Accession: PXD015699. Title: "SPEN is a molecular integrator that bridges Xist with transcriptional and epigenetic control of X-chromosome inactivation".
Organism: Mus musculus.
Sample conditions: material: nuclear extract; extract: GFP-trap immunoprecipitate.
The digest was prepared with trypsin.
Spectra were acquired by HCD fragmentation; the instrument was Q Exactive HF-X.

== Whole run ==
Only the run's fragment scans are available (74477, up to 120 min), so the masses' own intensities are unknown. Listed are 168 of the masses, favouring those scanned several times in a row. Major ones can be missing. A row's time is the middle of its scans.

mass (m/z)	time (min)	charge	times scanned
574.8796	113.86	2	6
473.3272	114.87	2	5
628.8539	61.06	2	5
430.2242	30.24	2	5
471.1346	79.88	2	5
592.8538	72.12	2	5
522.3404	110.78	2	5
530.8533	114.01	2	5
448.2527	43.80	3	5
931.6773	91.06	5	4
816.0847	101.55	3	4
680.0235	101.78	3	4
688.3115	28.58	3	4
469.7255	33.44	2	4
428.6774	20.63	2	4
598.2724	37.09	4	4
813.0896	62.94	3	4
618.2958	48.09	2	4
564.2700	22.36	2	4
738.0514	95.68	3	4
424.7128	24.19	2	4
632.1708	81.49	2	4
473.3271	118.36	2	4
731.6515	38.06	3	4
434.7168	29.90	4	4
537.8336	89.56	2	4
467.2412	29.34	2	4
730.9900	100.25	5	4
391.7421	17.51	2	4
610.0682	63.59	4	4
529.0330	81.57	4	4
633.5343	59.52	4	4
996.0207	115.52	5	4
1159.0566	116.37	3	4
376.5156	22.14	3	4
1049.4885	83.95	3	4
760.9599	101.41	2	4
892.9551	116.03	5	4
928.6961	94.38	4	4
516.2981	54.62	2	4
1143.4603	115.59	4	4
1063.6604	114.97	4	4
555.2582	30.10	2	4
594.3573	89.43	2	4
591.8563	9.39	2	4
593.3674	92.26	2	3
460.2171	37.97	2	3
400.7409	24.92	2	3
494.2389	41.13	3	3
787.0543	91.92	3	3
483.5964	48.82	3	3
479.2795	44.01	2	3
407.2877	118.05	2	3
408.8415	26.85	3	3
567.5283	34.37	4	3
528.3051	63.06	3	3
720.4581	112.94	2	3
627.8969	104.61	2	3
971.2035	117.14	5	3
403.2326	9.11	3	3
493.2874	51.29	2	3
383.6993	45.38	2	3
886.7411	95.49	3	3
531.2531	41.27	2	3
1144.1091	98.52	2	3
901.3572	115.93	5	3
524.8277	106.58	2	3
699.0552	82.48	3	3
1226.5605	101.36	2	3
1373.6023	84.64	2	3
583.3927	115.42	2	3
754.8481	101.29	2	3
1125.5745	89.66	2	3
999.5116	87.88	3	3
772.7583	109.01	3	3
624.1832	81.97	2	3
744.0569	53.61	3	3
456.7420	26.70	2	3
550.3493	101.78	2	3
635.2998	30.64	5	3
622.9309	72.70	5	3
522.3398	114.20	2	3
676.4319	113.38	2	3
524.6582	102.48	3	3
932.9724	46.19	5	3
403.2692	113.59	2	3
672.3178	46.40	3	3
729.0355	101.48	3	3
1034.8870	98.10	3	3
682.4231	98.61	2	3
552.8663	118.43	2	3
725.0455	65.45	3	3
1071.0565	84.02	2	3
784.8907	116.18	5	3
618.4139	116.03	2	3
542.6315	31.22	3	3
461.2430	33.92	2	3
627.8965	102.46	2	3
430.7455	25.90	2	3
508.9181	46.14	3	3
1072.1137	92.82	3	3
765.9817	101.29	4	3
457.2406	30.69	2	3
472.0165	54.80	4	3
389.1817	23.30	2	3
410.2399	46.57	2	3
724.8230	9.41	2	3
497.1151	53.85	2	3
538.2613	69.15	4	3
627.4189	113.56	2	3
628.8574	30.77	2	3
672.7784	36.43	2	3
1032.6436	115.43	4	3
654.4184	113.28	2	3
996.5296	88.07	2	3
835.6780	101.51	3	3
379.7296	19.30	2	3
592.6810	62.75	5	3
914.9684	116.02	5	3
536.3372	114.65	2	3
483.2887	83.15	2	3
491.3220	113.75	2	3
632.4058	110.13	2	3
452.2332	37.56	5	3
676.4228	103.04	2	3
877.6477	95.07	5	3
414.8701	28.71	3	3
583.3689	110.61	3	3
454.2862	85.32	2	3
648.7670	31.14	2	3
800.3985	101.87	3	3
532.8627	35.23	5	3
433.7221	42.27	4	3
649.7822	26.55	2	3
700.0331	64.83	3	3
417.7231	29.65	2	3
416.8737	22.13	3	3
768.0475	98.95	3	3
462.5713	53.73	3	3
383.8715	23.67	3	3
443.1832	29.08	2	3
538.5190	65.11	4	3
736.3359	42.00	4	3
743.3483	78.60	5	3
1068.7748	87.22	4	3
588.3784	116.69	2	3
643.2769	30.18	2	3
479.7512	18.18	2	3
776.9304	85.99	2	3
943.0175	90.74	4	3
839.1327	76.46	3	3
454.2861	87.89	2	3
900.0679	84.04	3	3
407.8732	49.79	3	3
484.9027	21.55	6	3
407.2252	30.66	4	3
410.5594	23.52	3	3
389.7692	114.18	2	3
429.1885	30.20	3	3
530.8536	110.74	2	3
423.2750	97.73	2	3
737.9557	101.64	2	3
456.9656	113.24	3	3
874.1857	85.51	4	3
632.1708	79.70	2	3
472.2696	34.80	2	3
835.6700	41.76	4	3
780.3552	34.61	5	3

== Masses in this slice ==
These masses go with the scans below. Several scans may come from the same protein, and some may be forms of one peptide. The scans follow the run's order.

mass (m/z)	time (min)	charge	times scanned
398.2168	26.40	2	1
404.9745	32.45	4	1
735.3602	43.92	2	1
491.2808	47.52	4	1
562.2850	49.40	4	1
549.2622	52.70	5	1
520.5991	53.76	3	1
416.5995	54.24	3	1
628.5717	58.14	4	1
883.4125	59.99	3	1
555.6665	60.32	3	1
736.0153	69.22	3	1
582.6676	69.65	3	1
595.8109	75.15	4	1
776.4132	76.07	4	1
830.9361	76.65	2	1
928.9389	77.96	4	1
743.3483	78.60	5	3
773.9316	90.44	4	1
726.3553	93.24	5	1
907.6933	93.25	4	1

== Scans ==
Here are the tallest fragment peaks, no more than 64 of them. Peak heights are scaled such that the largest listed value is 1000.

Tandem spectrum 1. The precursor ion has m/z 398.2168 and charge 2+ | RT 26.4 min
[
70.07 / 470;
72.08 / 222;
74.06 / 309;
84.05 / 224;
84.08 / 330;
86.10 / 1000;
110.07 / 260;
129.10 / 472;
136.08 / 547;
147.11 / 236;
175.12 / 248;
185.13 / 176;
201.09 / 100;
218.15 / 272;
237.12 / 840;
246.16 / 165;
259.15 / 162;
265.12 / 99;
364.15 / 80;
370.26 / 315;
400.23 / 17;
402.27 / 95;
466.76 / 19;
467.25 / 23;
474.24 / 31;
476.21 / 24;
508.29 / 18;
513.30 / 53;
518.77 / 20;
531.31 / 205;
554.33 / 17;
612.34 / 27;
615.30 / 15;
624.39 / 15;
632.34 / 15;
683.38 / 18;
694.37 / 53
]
Fragment annotation: imm. L/I at 86.10, a2 at 237.12, imm. Y at 136.08, y1-H2O at 129.10, imm. K-NH3 at 84.08, a1 at 74.06, y2 at 218.15, y1 at 147.11, imm. E-H2O at 84.05, y5 at 531.31, int AI at 185.13, int EA at 201.09, b2 at 265.12, y4 at 402.27, int YEA at 364.15, y6 at 694.37, y5-H2O at 513.30
Candidate: TYEAIAK - very high, 99%
From: E3 ubiquitin-protein ligase TRIM35 (Trim35, Q8C006)

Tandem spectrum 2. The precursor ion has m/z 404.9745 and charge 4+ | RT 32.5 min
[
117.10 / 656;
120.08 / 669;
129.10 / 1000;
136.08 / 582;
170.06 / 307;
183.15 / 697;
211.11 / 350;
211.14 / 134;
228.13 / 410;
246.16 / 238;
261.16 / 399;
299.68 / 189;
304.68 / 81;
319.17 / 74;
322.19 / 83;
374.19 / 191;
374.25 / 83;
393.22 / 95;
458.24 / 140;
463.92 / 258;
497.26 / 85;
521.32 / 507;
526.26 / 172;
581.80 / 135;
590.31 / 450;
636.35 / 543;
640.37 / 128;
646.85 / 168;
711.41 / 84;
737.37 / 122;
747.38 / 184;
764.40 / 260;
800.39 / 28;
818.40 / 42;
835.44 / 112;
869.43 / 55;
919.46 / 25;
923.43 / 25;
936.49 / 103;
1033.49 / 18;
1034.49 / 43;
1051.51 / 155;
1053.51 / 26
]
Fragment annotation: y1-H2O at 129.10, int PI-CO at 183.15, imm. F at 120.08, y5 at 636.35, y4 at 521.32, y10++ at 590.31, b2 at 228.13, y4++ at 261.16, b2-NH3 at 211.11, y6 at 764.40, y12+++ at 463.92, y6-NH3++ at 374.19, y6-NH3 at 747.38, y9++ at 526.26, y11++ at 646.85, y9 at 1051.51, y10-NH3++ at 581.80, int PI at 211.14, y7 at 835.44, y8 at 936.49, y3 at 374.25, y9-NH3 at 1034.49, y8-NH3 at 919.46
Candidate: VQPIKDTAQDFRAK - very high, 99%
From: E3 ubiquitin-protein ligase TRIM35 (Trim35, Q8C006)

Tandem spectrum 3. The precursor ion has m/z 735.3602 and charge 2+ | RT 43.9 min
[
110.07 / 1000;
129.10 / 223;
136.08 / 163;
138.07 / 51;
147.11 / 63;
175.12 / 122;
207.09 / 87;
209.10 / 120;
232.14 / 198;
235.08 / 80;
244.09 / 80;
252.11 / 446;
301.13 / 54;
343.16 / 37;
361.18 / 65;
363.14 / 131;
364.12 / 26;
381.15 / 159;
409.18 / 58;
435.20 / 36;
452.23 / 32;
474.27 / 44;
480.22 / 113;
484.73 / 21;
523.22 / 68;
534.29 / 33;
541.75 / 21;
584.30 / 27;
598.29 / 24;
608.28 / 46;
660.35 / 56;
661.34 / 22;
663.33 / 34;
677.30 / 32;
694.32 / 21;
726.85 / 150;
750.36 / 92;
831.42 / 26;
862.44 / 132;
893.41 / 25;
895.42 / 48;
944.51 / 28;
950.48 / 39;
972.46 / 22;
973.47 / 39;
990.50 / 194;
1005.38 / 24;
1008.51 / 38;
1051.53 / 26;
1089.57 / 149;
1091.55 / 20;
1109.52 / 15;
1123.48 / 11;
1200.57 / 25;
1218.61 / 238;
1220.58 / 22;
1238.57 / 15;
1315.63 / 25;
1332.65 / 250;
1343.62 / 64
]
Fragment annotation: imm. H at 110.07, b2 at 252.11, y11 at 1332.65, y10 at 1218.61, y2 at 232.14, y8 at 990.50, b3 at 381.15, prec-NH3++ at 726.85, y9 at 1089.57, y7 at 862.44, b3-H2O at 363.14, y1 at 175.12, b4 at 480.22, int NE at 244.09, b2-NH3 at 235.08, y3 at 361.18, y5 at 660.35, b5 at 608.28, y4 at 474.27, y8-NH3 at 973.47, int NEV at 343.16, a4 at 452.23, b3-NH3 at 364.12, y11-NH3 at 1315.63, b10 at 1238.57
Candidate: HNEVQTTWLEGR - very high, 99%
From: E3 ubiquitin-protein ligase TRIM35 (Trim35, Q8C006)

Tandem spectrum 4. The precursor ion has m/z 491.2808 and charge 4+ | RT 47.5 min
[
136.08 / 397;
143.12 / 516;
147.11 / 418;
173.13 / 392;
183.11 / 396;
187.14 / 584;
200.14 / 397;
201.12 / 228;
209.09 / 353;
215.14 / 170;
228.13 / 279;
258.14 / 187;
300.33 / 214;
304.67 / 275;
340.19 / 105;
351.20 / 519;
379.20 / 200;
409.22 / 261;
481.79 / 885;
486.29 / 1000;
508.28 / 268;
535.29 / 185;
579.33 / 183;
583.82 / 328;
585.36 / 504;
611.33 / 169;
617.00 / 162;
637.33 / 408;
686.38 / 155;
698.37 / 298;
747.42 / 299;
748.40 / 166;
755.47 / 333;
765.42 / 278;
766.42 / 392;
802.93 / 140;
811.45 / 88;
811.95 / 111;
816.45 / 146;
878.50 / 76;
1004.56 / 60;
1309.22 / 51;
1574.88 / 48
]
Fragment annotation: y5 at 637.33, a2 at 200.14, y12++ at 747.42, b2 at 228.13, y6 at 765.42, y4 at 508.28, y3 at 409.22, y6-NH3 at 748.40, y15+++ at 617.00, y13-NH3++ at 802.93, y13++ 13C at 811.95, y13++ at 811.45, y7 at 878.50
Candidate: LNLQTKEEKLKEVFSR - very high, 99%
From: U11/U12 small nuclear ribonucleoprotein 35 kDa protein (Snrnp35, Q9D384)

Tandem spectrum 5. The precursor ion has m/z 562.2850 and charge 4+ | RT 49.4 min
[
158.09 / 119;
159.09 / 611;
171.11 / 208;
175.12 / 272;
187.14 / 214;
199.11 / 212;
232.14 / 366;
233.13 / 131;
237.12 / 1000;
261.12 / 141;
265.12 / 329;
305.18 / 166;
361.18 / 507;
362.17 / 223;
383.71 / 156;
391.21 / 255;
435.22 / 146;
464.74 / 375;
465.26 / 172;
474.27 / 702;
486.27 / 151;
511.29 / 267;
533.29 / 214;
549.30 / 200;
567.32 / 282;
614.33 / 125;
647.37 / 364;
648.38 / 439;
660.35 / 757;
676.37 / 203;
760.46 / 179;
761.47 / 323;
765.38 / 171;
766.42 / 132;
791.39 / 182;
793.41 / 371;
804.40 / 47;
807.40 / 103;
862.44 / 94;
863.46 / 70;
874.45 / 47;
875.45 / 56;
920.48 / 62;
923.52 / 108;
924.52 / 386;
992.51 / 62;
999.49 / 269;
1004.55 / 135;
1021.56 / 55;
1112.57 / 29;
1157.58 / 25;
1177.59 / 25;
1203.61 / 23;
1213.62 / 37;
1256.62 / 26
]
Compared with scan 3, the neutral mass is about 776.41 Da heavier. The peaks in common include that scan's y1, y2, y3, y4, y5 and y7. Moved by the same mass: that scan's b4 to 1256.62 (b11 here).
Fragment annotation: a2 at 237.12, y5 at 660.35, y4 at 474.27, imm. W at 159.09, y3 at 361.18, y2 at 232.14, b2 at 265.12, y1 at 175.12, b17-NH3++ at 999.49, y1-NH3 at 158.09, y7 at 862.44, b11 at 1256.62
Candidate: TYEAIAKHNEVQTTWLEGR - high, 90%
From: E3 ubiquitin-protein ligase TRIM35 (Trim35, Q8C006)

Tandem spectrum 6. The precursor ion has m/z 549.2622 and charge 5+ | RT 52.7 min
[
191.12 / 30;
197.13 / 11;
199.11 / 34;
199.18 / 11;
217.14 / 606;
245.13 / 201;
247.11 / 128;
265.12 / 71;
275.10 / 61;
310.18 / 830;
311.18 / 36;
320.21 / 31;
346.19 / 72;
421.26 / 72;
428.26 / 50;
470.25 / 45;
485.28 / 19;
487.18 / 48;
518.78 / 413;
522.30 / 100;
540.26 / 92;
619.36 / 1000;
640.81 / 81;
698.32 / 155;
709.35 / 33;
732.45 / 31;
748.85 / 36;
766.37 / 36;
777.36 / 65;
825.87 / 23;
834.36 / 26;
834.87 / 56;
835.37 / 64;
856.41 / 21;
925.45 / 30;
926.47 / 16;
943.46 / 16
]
Fragment annotation: y8++ at 518.78, y11++ at 698.32, y10++ at 640.81, y8+++ at 346.19, a2 at 265.12, y13++ at 777.36, y14++ 13C at 835.37, b2-H2O at 275.10, y14++ at 834.87, b4-H2O at 487.18, y7++ at 470.25, y12++ at 748.85, y14-H2O++ at 825.87, b8-H2O at 856.41
Candidate: EYDPLKAGSIDGTDEDPHDRAVWR - high, 90%
From: U11/U12 small nuclear ribonucleoprotein 35 kDa protein (Snrnp35, Q9D384)

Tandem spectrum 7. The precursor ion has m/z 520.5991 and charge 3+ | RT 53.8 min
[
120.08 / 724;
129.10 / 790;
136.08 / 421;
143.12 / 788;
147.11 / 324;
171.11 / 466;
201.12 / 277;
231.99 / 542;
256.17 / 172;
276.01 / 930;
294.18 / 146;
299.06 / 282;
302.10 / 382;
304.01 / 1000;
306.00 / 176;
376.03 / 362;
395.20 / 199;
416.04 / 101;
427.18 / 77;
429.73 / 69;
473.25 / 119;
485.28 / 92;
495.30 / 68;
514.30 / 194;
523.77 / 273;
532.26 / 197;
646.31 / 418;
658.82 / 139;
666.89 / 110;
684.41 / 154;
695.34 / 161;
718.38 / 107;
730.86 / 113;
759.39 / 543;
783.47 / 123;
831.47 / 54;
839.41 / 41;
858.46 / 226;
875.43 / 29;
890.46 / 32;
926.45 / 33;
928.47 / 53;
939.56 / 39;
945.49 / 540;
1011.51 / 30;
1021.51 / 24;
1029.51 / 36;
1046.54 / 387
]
Fragment annotation: a2 at 143.12, y6 at 759.39, y8 at 945.49, b2 at 171.11, imm. Y at 136.08, y5 at 646.31, y9 at 1046.54, int ADD at 302.10, y9++ at 523.77, y7 at 858.46, y3 at 395.20, y4 at 532.26, y12++ at 695.34, y8++ at 473.25, y13++ at 730.86, y7++ at 429.73, y8-NH3 at 928.47, y9-NH3 at 1029.51, b10-NH3 at 1011.51
Candidate: VADDLTSVINHGYR - very high, 99%
From: E3 ubiquitin-protein ligase TRIM35 (Trim35, Q8C006)

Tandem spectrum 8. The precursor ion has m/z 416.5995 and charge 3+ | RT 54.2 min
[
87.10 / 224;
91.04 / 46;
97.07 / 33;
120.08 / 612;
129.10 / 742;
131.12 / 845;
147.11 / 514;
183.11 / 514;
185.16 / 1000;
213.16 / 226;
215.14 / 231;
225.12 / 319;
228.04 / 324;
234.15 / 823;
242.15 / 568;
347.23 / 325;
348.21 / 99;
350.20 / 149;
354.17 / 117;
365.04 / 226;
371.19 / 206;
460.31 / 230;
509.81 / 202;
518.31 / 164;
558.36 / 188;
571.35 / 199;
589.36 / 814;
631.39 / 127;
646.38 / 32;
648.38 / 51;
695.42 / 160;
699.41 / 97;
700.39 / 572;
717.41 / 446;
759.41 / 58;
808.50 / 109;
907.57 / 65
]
Fragment annotation: a2 at 185.16, y1-H2O at 129.10, y1 at 147.11, b2 at 213.16, y9-NH3++ at 509.81, y5 at 558.36, y9++ at 518.31, y6 at 695.42, y7 at 808.50, y6++ at 348.21, y8 at 907.57
Candidate: VIQVLHGLQLK - very high, 99%
From: PHD finger protein 20 (Phf20, Q8BLG0)

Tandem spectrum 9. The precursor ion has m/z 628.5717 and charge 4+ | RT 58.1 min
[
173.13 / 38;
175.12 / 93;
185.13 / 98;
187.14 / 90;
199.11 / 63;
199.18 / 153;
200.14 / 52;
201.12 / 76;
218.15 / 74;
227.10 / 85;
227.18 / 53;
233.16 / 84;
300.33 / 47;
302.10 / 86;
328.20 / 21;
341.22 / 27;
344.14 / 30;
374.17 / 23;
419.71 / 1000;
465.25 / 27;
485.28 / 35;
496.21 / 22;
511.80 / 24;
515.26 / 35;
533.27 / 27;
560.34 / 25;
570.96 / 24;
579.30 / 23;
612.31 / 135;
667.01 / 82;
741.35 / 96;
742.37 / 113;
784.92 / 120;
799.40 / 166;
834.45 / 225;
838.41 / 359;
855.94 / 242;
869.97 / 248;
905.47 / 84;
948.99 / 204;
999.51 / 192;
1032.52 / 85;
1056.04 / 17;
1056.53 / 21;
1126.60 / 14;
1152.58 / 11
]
Relative to scan 7, the neutral mass is about 951.48 Da heavier. Shifted by that mass, divided by the ion's charge: scan 7's y7++ to 905.47 (y15++ here), y8++ to 948.99 (y16++ here), y9++ to 999.51 (y17++ here).
Fragment annotation: y14++ at 855.94, y16++ at 948.99, y17++ at 999.51, y13++ at 799.40, y12++ at 742.37, y1 at 175.12, int ADD at 302.10, y15++ at 905.47, y4 at 515.26, int DDL at 344.14, y13+++ at 533.27, y14+++ at 570.96, b19++ at 1056.04, y9 at 1126.60
Candidate: VADDLTSVINHGYRVQVENPER - high, 90%
From: E3 ubiquitin-protein ligase TRIM35 (Trim35, Q8C006)

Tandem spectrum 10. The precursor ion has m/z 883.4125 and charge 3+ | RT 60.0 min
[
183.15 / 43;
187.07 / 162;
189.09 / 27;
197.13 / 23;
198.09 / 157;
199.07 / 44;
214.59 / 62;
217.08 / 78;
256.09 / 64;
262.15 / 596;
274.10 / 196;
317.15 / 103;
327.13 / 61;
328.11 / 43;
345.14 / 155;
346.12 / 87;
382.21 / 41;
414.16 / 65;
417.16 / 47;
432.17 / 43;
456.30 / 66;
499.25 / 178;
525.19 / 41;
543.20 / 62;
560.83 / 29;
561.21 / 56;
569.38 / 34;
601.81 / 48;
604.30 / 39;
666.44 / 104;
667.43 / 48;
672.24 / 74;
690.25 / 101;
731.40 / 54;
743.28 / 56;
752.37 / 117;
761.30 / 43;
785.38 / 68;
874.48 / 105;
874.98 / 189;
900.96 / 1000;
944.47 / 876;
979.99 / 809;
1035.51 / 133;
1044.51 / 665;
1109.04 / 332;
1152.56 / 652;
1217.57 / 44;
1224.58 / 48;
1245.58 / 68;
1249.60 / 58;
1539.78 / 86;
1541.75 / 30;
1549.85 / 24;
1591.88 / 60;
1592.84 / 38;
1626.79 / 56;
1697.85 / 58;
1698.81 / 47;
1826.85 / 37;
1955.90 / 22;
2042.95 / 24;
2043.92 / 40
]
Fragment annotation: y17++ at 900.96, y18++ at 944.47, y19++ at 979.99, y20++ at 1044.51, y22++ at 1152.56, y2 at 262.15, y21++ at 1109.04, int SGE at 274.10, int GE at 187.07, b3-H2O at 198.09, b4 at 345.14, y20-H2O++ at 1035.51, y14++ at 752.37, a4 at 317.15, b7 at 690.25, int ESE at 346.12, int ES at 217.08, b7-H2O at 672.24, y24++ at 1245.58, b5-H2O at 414.16, int SGE-H2O at 256.09, b6-H2O at 543.20, b4-H2O at 327.13, b6 at 561.21, b8-H2O at 743.28, y11++ at 601.81, int SEEA at 417.16, int ES-H2O at 199.07, b8 at 761.30, b5 at 432.17, int ESE-H2O at 328.11, y6 at 604.30, int ES-CO at 189.09
Candidate: ASGESEEASPSLTAEEREALGGLDSR - high, 90%
From: Lysine-specific demethylase 6A (Kdm6a, O70546)

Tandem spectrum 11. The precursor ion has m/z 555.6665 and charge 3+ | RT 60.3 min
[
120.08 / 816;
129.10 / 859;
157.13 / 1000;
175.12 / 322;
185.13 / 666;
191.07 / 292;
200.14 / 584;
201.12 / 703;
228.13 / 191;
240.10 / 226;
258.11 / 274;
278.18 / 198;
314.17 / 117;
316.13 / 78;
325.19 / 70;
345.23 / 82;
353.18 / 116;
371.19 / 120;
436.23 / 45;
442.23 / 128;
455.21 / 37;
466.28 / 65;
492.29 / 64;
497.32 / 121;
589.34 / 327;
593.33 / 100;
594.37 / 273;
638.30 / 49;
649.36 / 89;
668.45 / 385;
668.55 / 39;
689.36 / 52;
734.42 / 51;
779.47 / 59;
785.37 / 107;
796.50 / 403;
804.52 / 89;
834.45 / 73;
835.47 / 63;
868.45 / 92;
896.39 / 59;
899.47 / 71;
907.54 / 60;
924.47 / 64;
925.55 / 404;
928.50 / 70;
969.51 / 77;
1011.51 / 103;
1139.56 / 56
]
Fragment annotation: imm. F at 120.08, y5 at 589.34, y1 at 175.12, b4 at 492.29, b7 at 835.47, b6 at 734.42
Candidate: LQLHELTKLPAFVR - high, 90%
From: Lysine-specific demethylase 6A (Kdm6a, O70546) (or a close relative)
Apparently also in the isolation window: ALEQLPLAVR (2+, m/z 555.34): b2 at 185.13, b3 at 314.17, y3 at 345.23, b4 at 442.23, y6 at 668.45, y7 at 796.50, y8 at 925.55

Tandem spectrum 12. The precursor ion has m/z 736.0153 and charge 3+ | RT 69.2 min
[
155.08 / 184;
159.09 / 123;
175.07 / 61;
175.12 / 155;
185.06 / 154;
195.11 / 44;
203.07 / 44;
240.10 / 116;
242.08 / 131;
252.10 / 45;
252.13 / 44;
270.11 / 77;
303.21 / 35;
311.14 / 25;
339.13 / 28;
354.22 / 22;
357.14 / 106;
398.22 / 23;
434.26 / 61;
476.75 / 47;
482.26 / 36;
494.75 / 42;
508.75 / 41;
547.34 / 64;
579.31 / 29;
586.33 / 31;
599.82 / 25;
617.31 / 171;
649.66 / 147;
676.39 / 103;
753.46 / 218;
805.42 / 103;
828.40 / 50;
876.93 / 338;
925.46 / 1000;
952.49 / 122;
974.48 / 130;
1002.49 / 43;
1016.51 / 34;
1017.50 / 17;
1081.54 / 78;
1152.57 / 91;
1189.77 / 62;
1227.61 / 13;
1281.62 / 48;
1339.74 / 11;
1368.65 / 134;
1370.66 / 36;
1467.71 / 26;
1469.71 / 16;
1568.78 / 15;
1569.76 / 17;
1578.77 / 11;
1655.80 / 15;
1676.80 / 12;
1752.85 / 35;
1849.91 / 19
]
Fragment annotation: y16++ at 925.46, y15++ at 876.93, int GP at 155.08, y1 at 175.12, b2-H2O at 185.06, y17+++ at 649.66, y11 at 1368.65, b3-H2O at 242.08, y7 at 952.49, b4 at 357.14, y5 at 676.39, y6 at 805.42, y9 at 1152.57, y8 at 1081.54, y4 at 547.34, a2 at 175.07, y3 at 434.26, y14++ at 828.40, y10 at 1281.62, y7++ at 476.75, int GPP at 252.13, b2 at 203.07, int PP at 195.11, y18++ at 1002.49, int PPSTV at 482.26, y2 at 303.21, y15 at 1752.85, b4-H2O at 339.13, y12 at 1467.71, y16 at 1849.91, y14 at 1655.80
Candidate: DSGPPPSTVSEAEFEEIMKR - very high, 99%
From: Cleavage and polyadenylation specificity factor subunit 7 (Cpsf7, Q8BTV2)

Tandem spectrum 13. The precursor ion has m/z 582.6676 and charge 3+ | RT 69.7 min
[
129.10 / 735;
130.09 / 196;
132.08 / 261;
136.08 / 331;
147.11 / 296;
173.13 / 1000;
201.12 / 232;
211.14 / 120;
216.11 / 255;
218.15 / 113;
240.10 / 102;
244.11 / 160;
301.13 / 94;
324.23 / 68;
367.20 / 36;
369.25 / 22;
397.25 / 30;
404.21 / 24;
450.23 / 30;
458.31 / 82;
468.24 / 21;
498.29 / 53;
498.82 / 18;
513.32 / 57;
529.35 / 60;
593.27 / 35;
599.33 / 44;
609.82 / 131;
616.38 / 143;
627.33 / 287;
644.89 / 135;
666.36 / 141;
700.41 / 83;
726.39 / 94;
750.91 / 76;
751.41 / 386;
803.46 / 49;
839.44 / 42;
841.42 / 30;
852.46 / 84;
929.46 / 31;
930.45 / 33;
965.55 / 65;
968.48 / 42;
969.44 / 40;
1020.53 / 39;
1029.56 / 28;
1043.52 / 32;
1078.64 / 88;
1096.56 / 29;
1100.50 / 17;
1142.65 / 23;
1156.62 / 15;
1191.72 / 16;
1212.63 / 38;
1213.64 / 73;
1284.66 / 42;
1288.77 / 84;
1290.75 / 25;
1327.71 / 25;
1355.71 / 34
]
Fragment annotation: a2 at 173.13, y1-H2O at 129.10, y1 at 147.11, b2 at 201.12, y1-NH3 at 130.09, y11++ at 644.89, y9 at 1078.64, y11 at 1288.77, y7 at 852.46, y12-NH3++ at 700.41, int PIL at 324.23, y8 at 965.55, int IEQP at 468.24, y10 at 1191.72
Candidate: SIEQPILLKEGFMIK - very high, 99%
From: Ras GTPase-activating protein 3 (Rasa3, Q60790)

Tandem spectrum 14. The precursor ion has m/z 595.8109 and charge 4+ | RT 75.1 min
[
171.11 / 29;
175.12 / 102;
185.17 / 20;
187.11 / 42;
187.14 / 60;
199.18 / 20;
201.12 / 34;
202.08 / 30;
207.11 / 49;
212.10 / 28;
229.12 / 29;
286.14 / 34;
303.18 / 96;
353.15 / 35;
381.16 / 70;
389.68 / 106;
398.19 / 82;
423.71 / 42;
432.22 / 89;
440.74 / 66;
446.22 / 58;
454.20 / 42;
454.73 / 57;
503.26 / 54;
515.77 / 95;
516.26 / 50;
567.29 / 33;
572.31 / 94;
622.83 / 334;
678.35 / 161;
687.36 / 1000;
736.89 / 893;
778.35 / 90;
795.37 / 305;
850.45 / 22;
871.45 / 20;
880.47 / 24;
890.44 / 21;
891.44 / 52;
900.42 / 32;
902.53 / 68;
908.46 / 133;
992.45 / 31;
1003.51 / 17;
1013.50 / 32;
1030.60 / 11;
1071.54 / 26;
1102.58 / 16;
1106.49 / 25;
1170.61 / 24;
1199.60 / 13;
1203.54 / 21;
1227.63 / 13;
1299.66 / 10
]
Fragment annotation: y12++ at 687.36, y13++ at 736.89, y11++ at 622.83, b7 at 795.37, y12-H2O++ at 678.35, b8 at 908.46, b7-NH3++ at 389.68, y1 at 175.12, y3 at 303.18, y9++ at 515.77, y10++ at 572.31, b7-NH3 at 778.35, y4 at 432.22, b7++ at 398.19, b8-NH3++ at 446.22, b8++ at 454.73, y5 at 503.26, b8-NH3 at 891.44, b4 at 454.20, b3 at 353.15, int VE-CO at 201.12, b5 at 567.29, y9-NH3 at 1013.50, y8-NH3 at 900.42, int VE at 229.12, a8 at 880.47, y15++ at 850.45, b8-H2O at 890.44, y11-NH3 at 1227.63
Candidate: TNHTLNNLVETLLREEAEGAR - very high, 99%
From: E3 ubiquitin-protein ligase TRIM35 (Trim35, Q8C006)

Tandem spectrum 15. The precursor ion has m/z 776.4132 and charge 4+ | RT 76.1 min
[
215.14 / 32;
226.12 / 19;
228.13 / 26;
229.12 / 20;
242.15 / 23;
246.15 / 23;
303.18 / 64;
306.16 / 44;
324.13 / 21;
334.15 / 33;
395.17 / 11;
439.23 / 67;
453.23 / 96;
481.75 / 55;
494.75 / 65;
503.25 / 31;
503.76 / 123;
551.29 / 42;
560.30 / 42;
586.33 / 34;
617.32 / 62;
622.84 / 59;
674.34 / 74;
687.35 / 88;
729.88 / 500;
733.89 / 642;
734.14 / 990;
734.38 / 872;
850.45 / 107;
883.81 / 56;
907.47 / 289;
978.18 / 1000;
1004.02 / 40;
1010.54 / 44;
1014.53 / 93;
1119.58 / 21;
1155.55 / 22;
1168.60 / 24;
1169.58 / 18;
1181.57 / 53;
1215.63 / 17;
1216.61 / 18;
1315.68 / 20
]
Against scan 14, this peptide measures about 722.41 Da heavier. Shared peaks include scan 14's y3, y5, y11++, y12++ and y15++.
Fragment annotation: y26+++ at 978.18, y26++++ 13C at 734.14, y26++++ 13C2 at 734.38, y26++++ at 733.89, y16++ at 907.47, y15++ at 850.45, y18++ at 1014.53, y12++ at 687.35, y3 at 303.18, y11++ at 622.84, y23+++ at 883.81, y5 at 503.25, y2 at 246.15
Candidate: AVPGELRTNHTLNNLVETLLREEAEGAR - high, 90%
From: E3 ubiquitin-protein ligase TRIM35 (Trim35, Q8C006)

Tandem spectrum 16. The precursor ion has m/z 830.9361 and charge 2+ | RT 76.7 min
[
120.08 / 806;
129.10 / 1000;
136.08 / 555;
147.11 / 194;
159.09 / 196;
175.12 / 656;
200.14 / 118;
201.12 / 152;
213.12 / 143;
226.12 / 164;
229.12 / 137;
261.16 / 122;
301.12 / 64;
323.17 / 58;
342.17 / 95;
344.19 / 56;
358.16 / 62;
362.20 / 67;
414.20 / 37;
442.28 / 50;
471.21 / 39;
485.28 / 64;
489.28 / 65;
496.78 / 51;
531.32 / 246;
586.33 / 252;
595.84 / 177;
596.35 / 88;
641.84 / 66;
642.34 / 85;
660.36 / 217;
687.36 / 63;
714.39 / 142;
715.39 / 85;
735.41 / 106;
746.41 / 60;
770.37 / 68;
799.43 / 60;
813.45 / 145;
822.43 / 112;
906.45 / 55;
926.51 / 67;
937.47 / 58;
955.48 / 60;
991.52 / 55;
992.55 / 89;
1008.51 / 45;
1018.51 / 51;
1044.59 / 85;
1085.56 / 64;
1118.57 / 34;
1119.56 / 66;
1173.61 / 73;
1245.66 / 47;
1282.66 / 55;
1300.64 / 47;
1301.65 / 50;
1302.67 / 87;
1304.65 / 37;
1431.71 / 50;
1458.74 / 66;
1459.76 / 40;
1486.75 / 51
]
Fragment annotation: imm. F at 120.08, y1 at 175.12, y9++ at 531.32, y11++ at 660.36, y10++ at 595.84, b2 at 213.12, prec-NH3++ at 822.43, y6 at 735.41, b3 at 342.17, y9-NH3 at 1044.59, y4 at 489.28, int VEE at 358.16, y3-NH3 at 344.19, b13 at 1486.75, y12-NH3 at 1431.71, b9-NH3 at 1008.51, b4 at 471.21
Candidate: (+42.01)-AVEEEGLRVFQSVR - very high, 99%
From: Ras GTPase-activating protein 3 (Rasa3, Q60790)

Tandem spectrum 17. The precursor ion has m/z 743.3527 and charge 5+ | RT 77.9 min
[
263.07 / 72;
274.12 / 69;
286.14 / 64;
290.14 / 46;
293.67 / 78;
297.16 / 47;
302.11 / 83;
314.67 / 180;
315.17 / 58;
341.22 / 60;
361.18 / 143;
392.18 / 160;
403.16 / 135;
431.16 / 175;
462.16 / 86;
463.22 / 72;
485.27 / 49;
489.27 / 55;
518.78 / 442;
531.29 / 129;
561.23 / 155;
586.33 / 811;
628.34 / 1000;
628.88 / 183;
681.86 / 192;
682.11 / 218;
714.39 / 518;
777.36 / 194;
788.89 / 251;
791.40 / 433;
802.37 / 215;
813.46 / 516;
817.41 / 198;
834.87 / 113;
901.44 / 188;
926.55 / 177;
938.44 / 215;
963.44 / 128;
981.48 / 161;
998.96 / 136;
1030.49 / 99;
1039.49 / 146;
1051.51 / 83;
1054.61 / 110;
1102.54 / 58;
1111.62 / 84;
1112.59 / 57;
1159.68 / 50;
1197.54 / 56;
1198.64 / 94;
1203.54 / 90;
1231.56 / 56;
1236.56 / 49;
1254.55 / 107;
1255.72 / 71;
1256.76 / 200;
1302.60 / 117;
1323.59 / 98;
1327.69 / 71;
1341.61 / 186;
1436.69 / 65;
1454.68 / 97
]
Compared with scan 6, this peptide measures about 970.45 Da heavier. The peaks in common include scan 6's y8++, y13++ and y14++.
Fragment annotation: y8++ at 518.78, y13++ at 777.36, b3 at 431.16, y18++ at 998.96, a3 at 403.16, y17++ at 963.44, y14++ at 834.87
Candidate: (+42.01)-SDWMPIAKEYDPLKAGSIDGTDEDPHDRAVWR - low, 60%
From: U11/U12 small nuclear ribonucleoprotein 35 kDa protein (Snrnp35, Q9D384), if the peptide is right

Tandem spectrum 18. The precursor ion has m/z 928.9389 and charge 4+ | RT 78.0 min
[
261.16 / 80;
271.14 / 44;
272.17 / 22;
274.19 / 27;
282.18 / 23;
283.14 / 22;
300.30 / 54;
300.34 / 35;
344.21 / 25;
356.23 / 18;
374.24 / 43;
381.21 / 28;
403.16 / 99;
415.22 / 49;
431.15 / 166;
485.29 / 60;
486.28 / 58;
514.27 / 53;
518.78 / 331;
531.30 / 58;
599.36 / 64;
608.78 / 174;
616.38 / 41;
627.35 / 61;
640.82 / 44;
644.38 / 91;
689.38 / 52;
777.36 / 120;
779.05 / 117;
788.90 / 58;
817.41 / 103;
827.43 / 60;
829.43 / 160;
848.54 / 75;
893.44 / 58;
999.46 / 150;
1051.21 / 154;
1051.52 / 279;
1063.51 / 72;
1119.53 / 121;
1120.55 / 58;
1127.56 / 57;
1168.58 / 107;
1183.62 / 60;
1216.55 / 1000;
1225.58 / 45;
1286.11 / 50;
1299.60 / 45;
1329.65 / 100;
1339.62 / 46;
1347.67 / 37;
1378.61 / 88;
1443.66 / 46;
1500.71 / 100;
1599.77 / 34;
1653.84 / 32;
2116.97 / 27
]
Fragment annotation: y8++ at 518.78, b3 at 431.15, y28+++ at 1051.21, y20++ at 1119.53, y13++ at 777.36, y21+++ at 779.05, y22+++ at 817.41, a3 at 403.16, b11 at 1378.61, y4 at 531.30, y4-NH3 at 514.27, y22++ at 1225.58, y5++ at 344.21, int PIA at 282.18
Candidate: (+42.01)-SDWMPIAKEYDPLKAGSIDGTDEDPHDRAVWR - high, 90%
From: U11/U12 small nuclear ribonucleoprotein 35 kDa protein (Snrnp35, Q9D384)

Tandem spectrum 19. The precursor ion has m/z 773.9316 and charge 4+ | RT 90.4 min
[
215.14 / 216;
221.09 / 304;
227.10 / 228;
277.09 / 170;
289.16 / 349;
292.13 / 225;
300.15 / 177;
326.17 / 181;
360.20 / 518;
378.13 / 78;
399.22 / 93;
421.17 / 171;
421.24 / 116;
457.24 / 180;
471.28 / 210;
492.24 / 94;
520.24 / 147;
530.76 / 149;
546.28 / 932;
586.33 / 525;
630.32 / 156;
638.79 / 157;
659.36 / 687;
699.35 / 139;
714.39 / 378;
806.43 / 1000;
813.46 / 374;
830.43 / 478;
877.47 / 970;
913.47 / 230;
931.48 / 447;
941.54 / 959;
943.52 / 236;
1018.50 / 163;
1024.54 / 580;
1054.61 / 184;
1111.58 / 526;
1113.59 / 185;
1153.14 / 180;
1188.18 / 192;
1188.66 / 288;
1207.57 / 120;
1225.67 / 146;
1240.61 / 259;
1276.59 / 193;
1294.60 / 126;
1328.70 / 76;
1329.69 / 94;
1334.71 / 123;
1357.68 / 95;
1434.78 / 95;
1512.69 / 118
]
Fragment annotation: y9 at 941.54, y6 at 659.36, b2 at 221.09, b3 at 292.13, y9++ at 471.28, y22++ at 1188.18, y10 at 1054.61, int AEV at 300.15, b4 at 421.17, b5 at 520.24, int AEVV at 399.22
Candidate: GYAEVVVASENSVHKLLELLPGKVLNGEK - high, 90%
From: Cleavage and polyadenylation specificity factor subunit 7 (Cpsf7, Q8BTV2)

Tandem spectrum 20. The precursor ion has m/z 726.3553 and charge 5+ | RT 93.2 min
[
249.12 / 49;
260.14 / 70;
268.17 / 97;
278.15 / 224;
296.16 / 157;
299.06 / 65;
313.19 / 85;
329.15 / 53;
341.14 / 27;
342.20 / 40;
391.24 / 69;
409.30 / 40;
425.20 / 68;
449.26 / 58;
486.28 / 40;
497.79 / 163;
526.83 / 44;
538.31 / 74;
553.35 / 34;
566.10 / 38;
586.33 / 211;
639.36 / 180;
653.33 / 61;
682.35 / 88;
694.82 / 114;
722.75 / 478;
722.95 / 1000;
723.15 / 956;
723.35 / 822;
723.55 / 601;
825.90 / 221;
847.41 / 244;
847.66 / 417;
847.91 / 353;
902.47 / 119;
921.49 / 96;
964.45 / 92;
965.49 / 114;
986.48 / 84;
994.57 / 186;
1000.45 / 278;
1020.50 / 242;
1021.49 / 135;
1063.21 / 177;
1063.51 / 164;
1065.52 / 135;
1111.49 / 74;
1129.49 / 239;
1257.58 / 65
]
Fragment annotation: prec-NH3^5 at 722.95, prec-NH3^5 13C at 723.15, prec-NH3^5 13C2 at 723.35, prec-NH3^5 13C3 at 723.55, prec-H2O^5 at 722.75, y8 at 1000.45, y9 at 1129.49, y2 at 278.15, y5 at 639.36, b3-NH3 at 296.16, y11++ at 694.82, b3 at 313.19, y24+++ at 986.48, y4 at 538.31, y9-H2O at 1111.49, y2-H2O at 260.14, y3 at 391.24, b4-NH3 at 425.20, y10 at 1257.58, b6-H2O at 653.33, int AEQ at 329.15
Candidate: QLAEQTEALAREIERLQMEMKEDDMTFLMK - high, 90%
From: E3 ubiquitin-protein ligase TRIM35 (Trim35, Q8C006)

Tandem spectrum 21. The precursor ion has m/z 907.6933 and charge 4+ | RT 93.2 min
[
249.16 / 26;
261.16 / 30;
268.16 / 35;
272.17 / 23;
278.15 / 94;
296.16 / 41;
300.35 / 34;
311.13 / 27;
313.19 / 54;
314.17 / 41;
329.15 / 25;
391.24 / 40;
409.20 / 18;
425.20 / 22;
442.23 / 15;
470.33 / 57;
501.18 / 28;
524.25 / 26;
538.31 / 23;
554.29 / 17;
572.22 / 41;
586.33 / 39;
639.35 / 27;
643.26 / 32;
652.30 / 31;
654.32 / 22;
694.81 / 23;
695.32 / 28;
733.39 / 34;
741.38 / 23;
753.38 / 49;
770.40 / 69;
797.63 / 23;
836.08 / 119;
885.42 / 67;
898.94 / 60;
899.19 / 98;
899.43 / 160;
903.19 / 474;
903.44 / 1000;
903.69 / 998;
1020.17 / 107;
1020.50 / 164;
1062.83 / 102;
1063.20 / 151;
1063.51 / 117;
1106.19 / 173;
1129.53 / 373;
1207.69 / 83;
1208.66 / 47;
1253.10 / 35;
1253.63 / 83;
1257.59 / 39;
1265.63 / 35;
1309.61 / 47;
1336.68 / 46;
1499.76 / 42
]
Same neutral mass as scan 20, in a different charge state and at about the same time. Recurring here: scan 20's b3, y2, y3, y4, y5, y10 and y11++.
Fragment annotation: prec-NH3++++ at 903.44, prec-NH3++++ 13C at 903.69, prec-H2O++++ at 903.19, y28+++ at 1129.53, y25+++ at 1020.17, y26+++ at 1062.83, y2 at 278.15, y6 at 770.40, y7 at 885.42, b3 at 313.19, int LAE at 314.17, b3-NH3 at 296.16, y3 at 391.24, y10 at 1257.59, int FL at 261.16, y11++ 13C at 695.32, int AEQ-H2O at 311.13, y5 at 639.35, int AEQ at 329.15, y11++ at 694.81, y4 at 538.31, b6-NH3 at 654.32, b4-NH3 at 425.20, b4 at 442.23
Candidate: QLAEQTEALAREIERLQMEMKEDDMTFLMK - high, 90%
From: E3 ubiquitin-protein ligase TRIM35 (Trim35, Q8C006)

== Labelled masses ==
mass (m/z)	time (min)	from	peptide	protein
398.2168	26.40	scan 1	TYEAIAK	Trim35
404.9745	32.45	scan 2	VQPIKDTAQDFRAK	Trim35
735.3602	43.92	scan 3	HNEVQTTWLEGR	Trim35
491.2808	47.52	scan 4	LNLQTKEEKLKEVFSR	Snrnp35
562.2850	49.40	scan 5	TYEAIAKHNEVQTTWLEGR	Trim35
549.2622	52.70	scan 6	EYDPLKAGSIDGTDEDPHDRAVWR	Snrnp35
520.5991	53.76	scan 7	VADDLTSVINHGYR	Trim35
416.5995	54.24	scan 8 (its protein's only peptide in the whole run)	VIQVLHGLQLK	Phf20 (rests on one peptide)
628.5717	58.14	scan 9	VADDLTSVINHGYRVQVENPER	Trim35
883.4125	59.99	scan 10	ASGESEEASPSLTAEEREALGGLDSR	Kdm6a
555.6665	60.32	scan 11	LQLHELTKLPAFVR	Kdm6a (or a close relative)
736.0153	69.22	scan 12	DSGPPPSTVSEAEFEEIMKR	Cpsf7
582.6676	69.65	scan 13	SIEQPILLKEGFMIK	Rasa3
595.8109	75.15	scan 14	TNHTLNNLVETLLREEAEGAR	Trim35
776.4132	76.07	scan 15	AVPGELRTNHTLNNLVETLLREEAEGAR	Trim35
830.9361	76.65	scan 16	(+42.01)-AVEEEGLRVFQSVR	Rasa3
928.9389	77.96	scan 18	(+42.01)-SDWMPIAKEYDPLKAGSIDGTDEDPHDRAVWR	Snrnp35
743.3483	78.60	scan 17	(+42.01)-SDWMPIAKEYDPLKAGSIDGTDEDPHDRAVWR (uncertain)	Snrnp35, if the peptide is right
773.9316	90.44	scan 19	GYAEVVVASENSVHKLLELLPGKVLNGEK	Cpsf7
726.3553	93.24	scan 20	QLAEQTEALAREIERLQMEMKEDDMTFLMK	Trim35
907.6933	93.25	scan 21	QLAEQTEALAREIERLQMEMKEDDMTFLMK	Trim35

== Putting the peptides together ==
- Scans 1, 2, 3, 5, 7, 9, 14, 15, 20 and 21: 9 peptides of E3 ubiquitin-protein ligase TRIM35 (Trim35, Q8C006). These scans cover residues 64-91, 134-147, 168-186, 226-255 and 317-338 of its 501 residues.
- Scans 4, 6 and 18: 3 peptides of U11/U12 small nuclear ribonucleoprotein 35 kDa protein (Snrnp35, Q9D384). These scans cover residues 2-33 and 58-73 of its 244 residues. Scan 17 may belong here too.
- Scans 10 and 11: 2 peptides of Lysine-specific demethylase 6A (Kdm6a, O70546). These scans cover residues 32-57 and 1098-1111 of its 1401 residues. 1 of the peptides could also come from a close relative.
- Scans 12 and 19: 2 peptides of Cleavage and polyadenylation specificity factor subunit 7 (Cpsf7, Q8BTV2). These scans cover residues 126-154 and 324-343 of its 471 residues.
- Scans 13 and 16: 2 peptides of Ras GTPase-activating protein 3 (Rasa3, Q60790). These scans cover residues 2-15 and 571-585 of its 834 residues.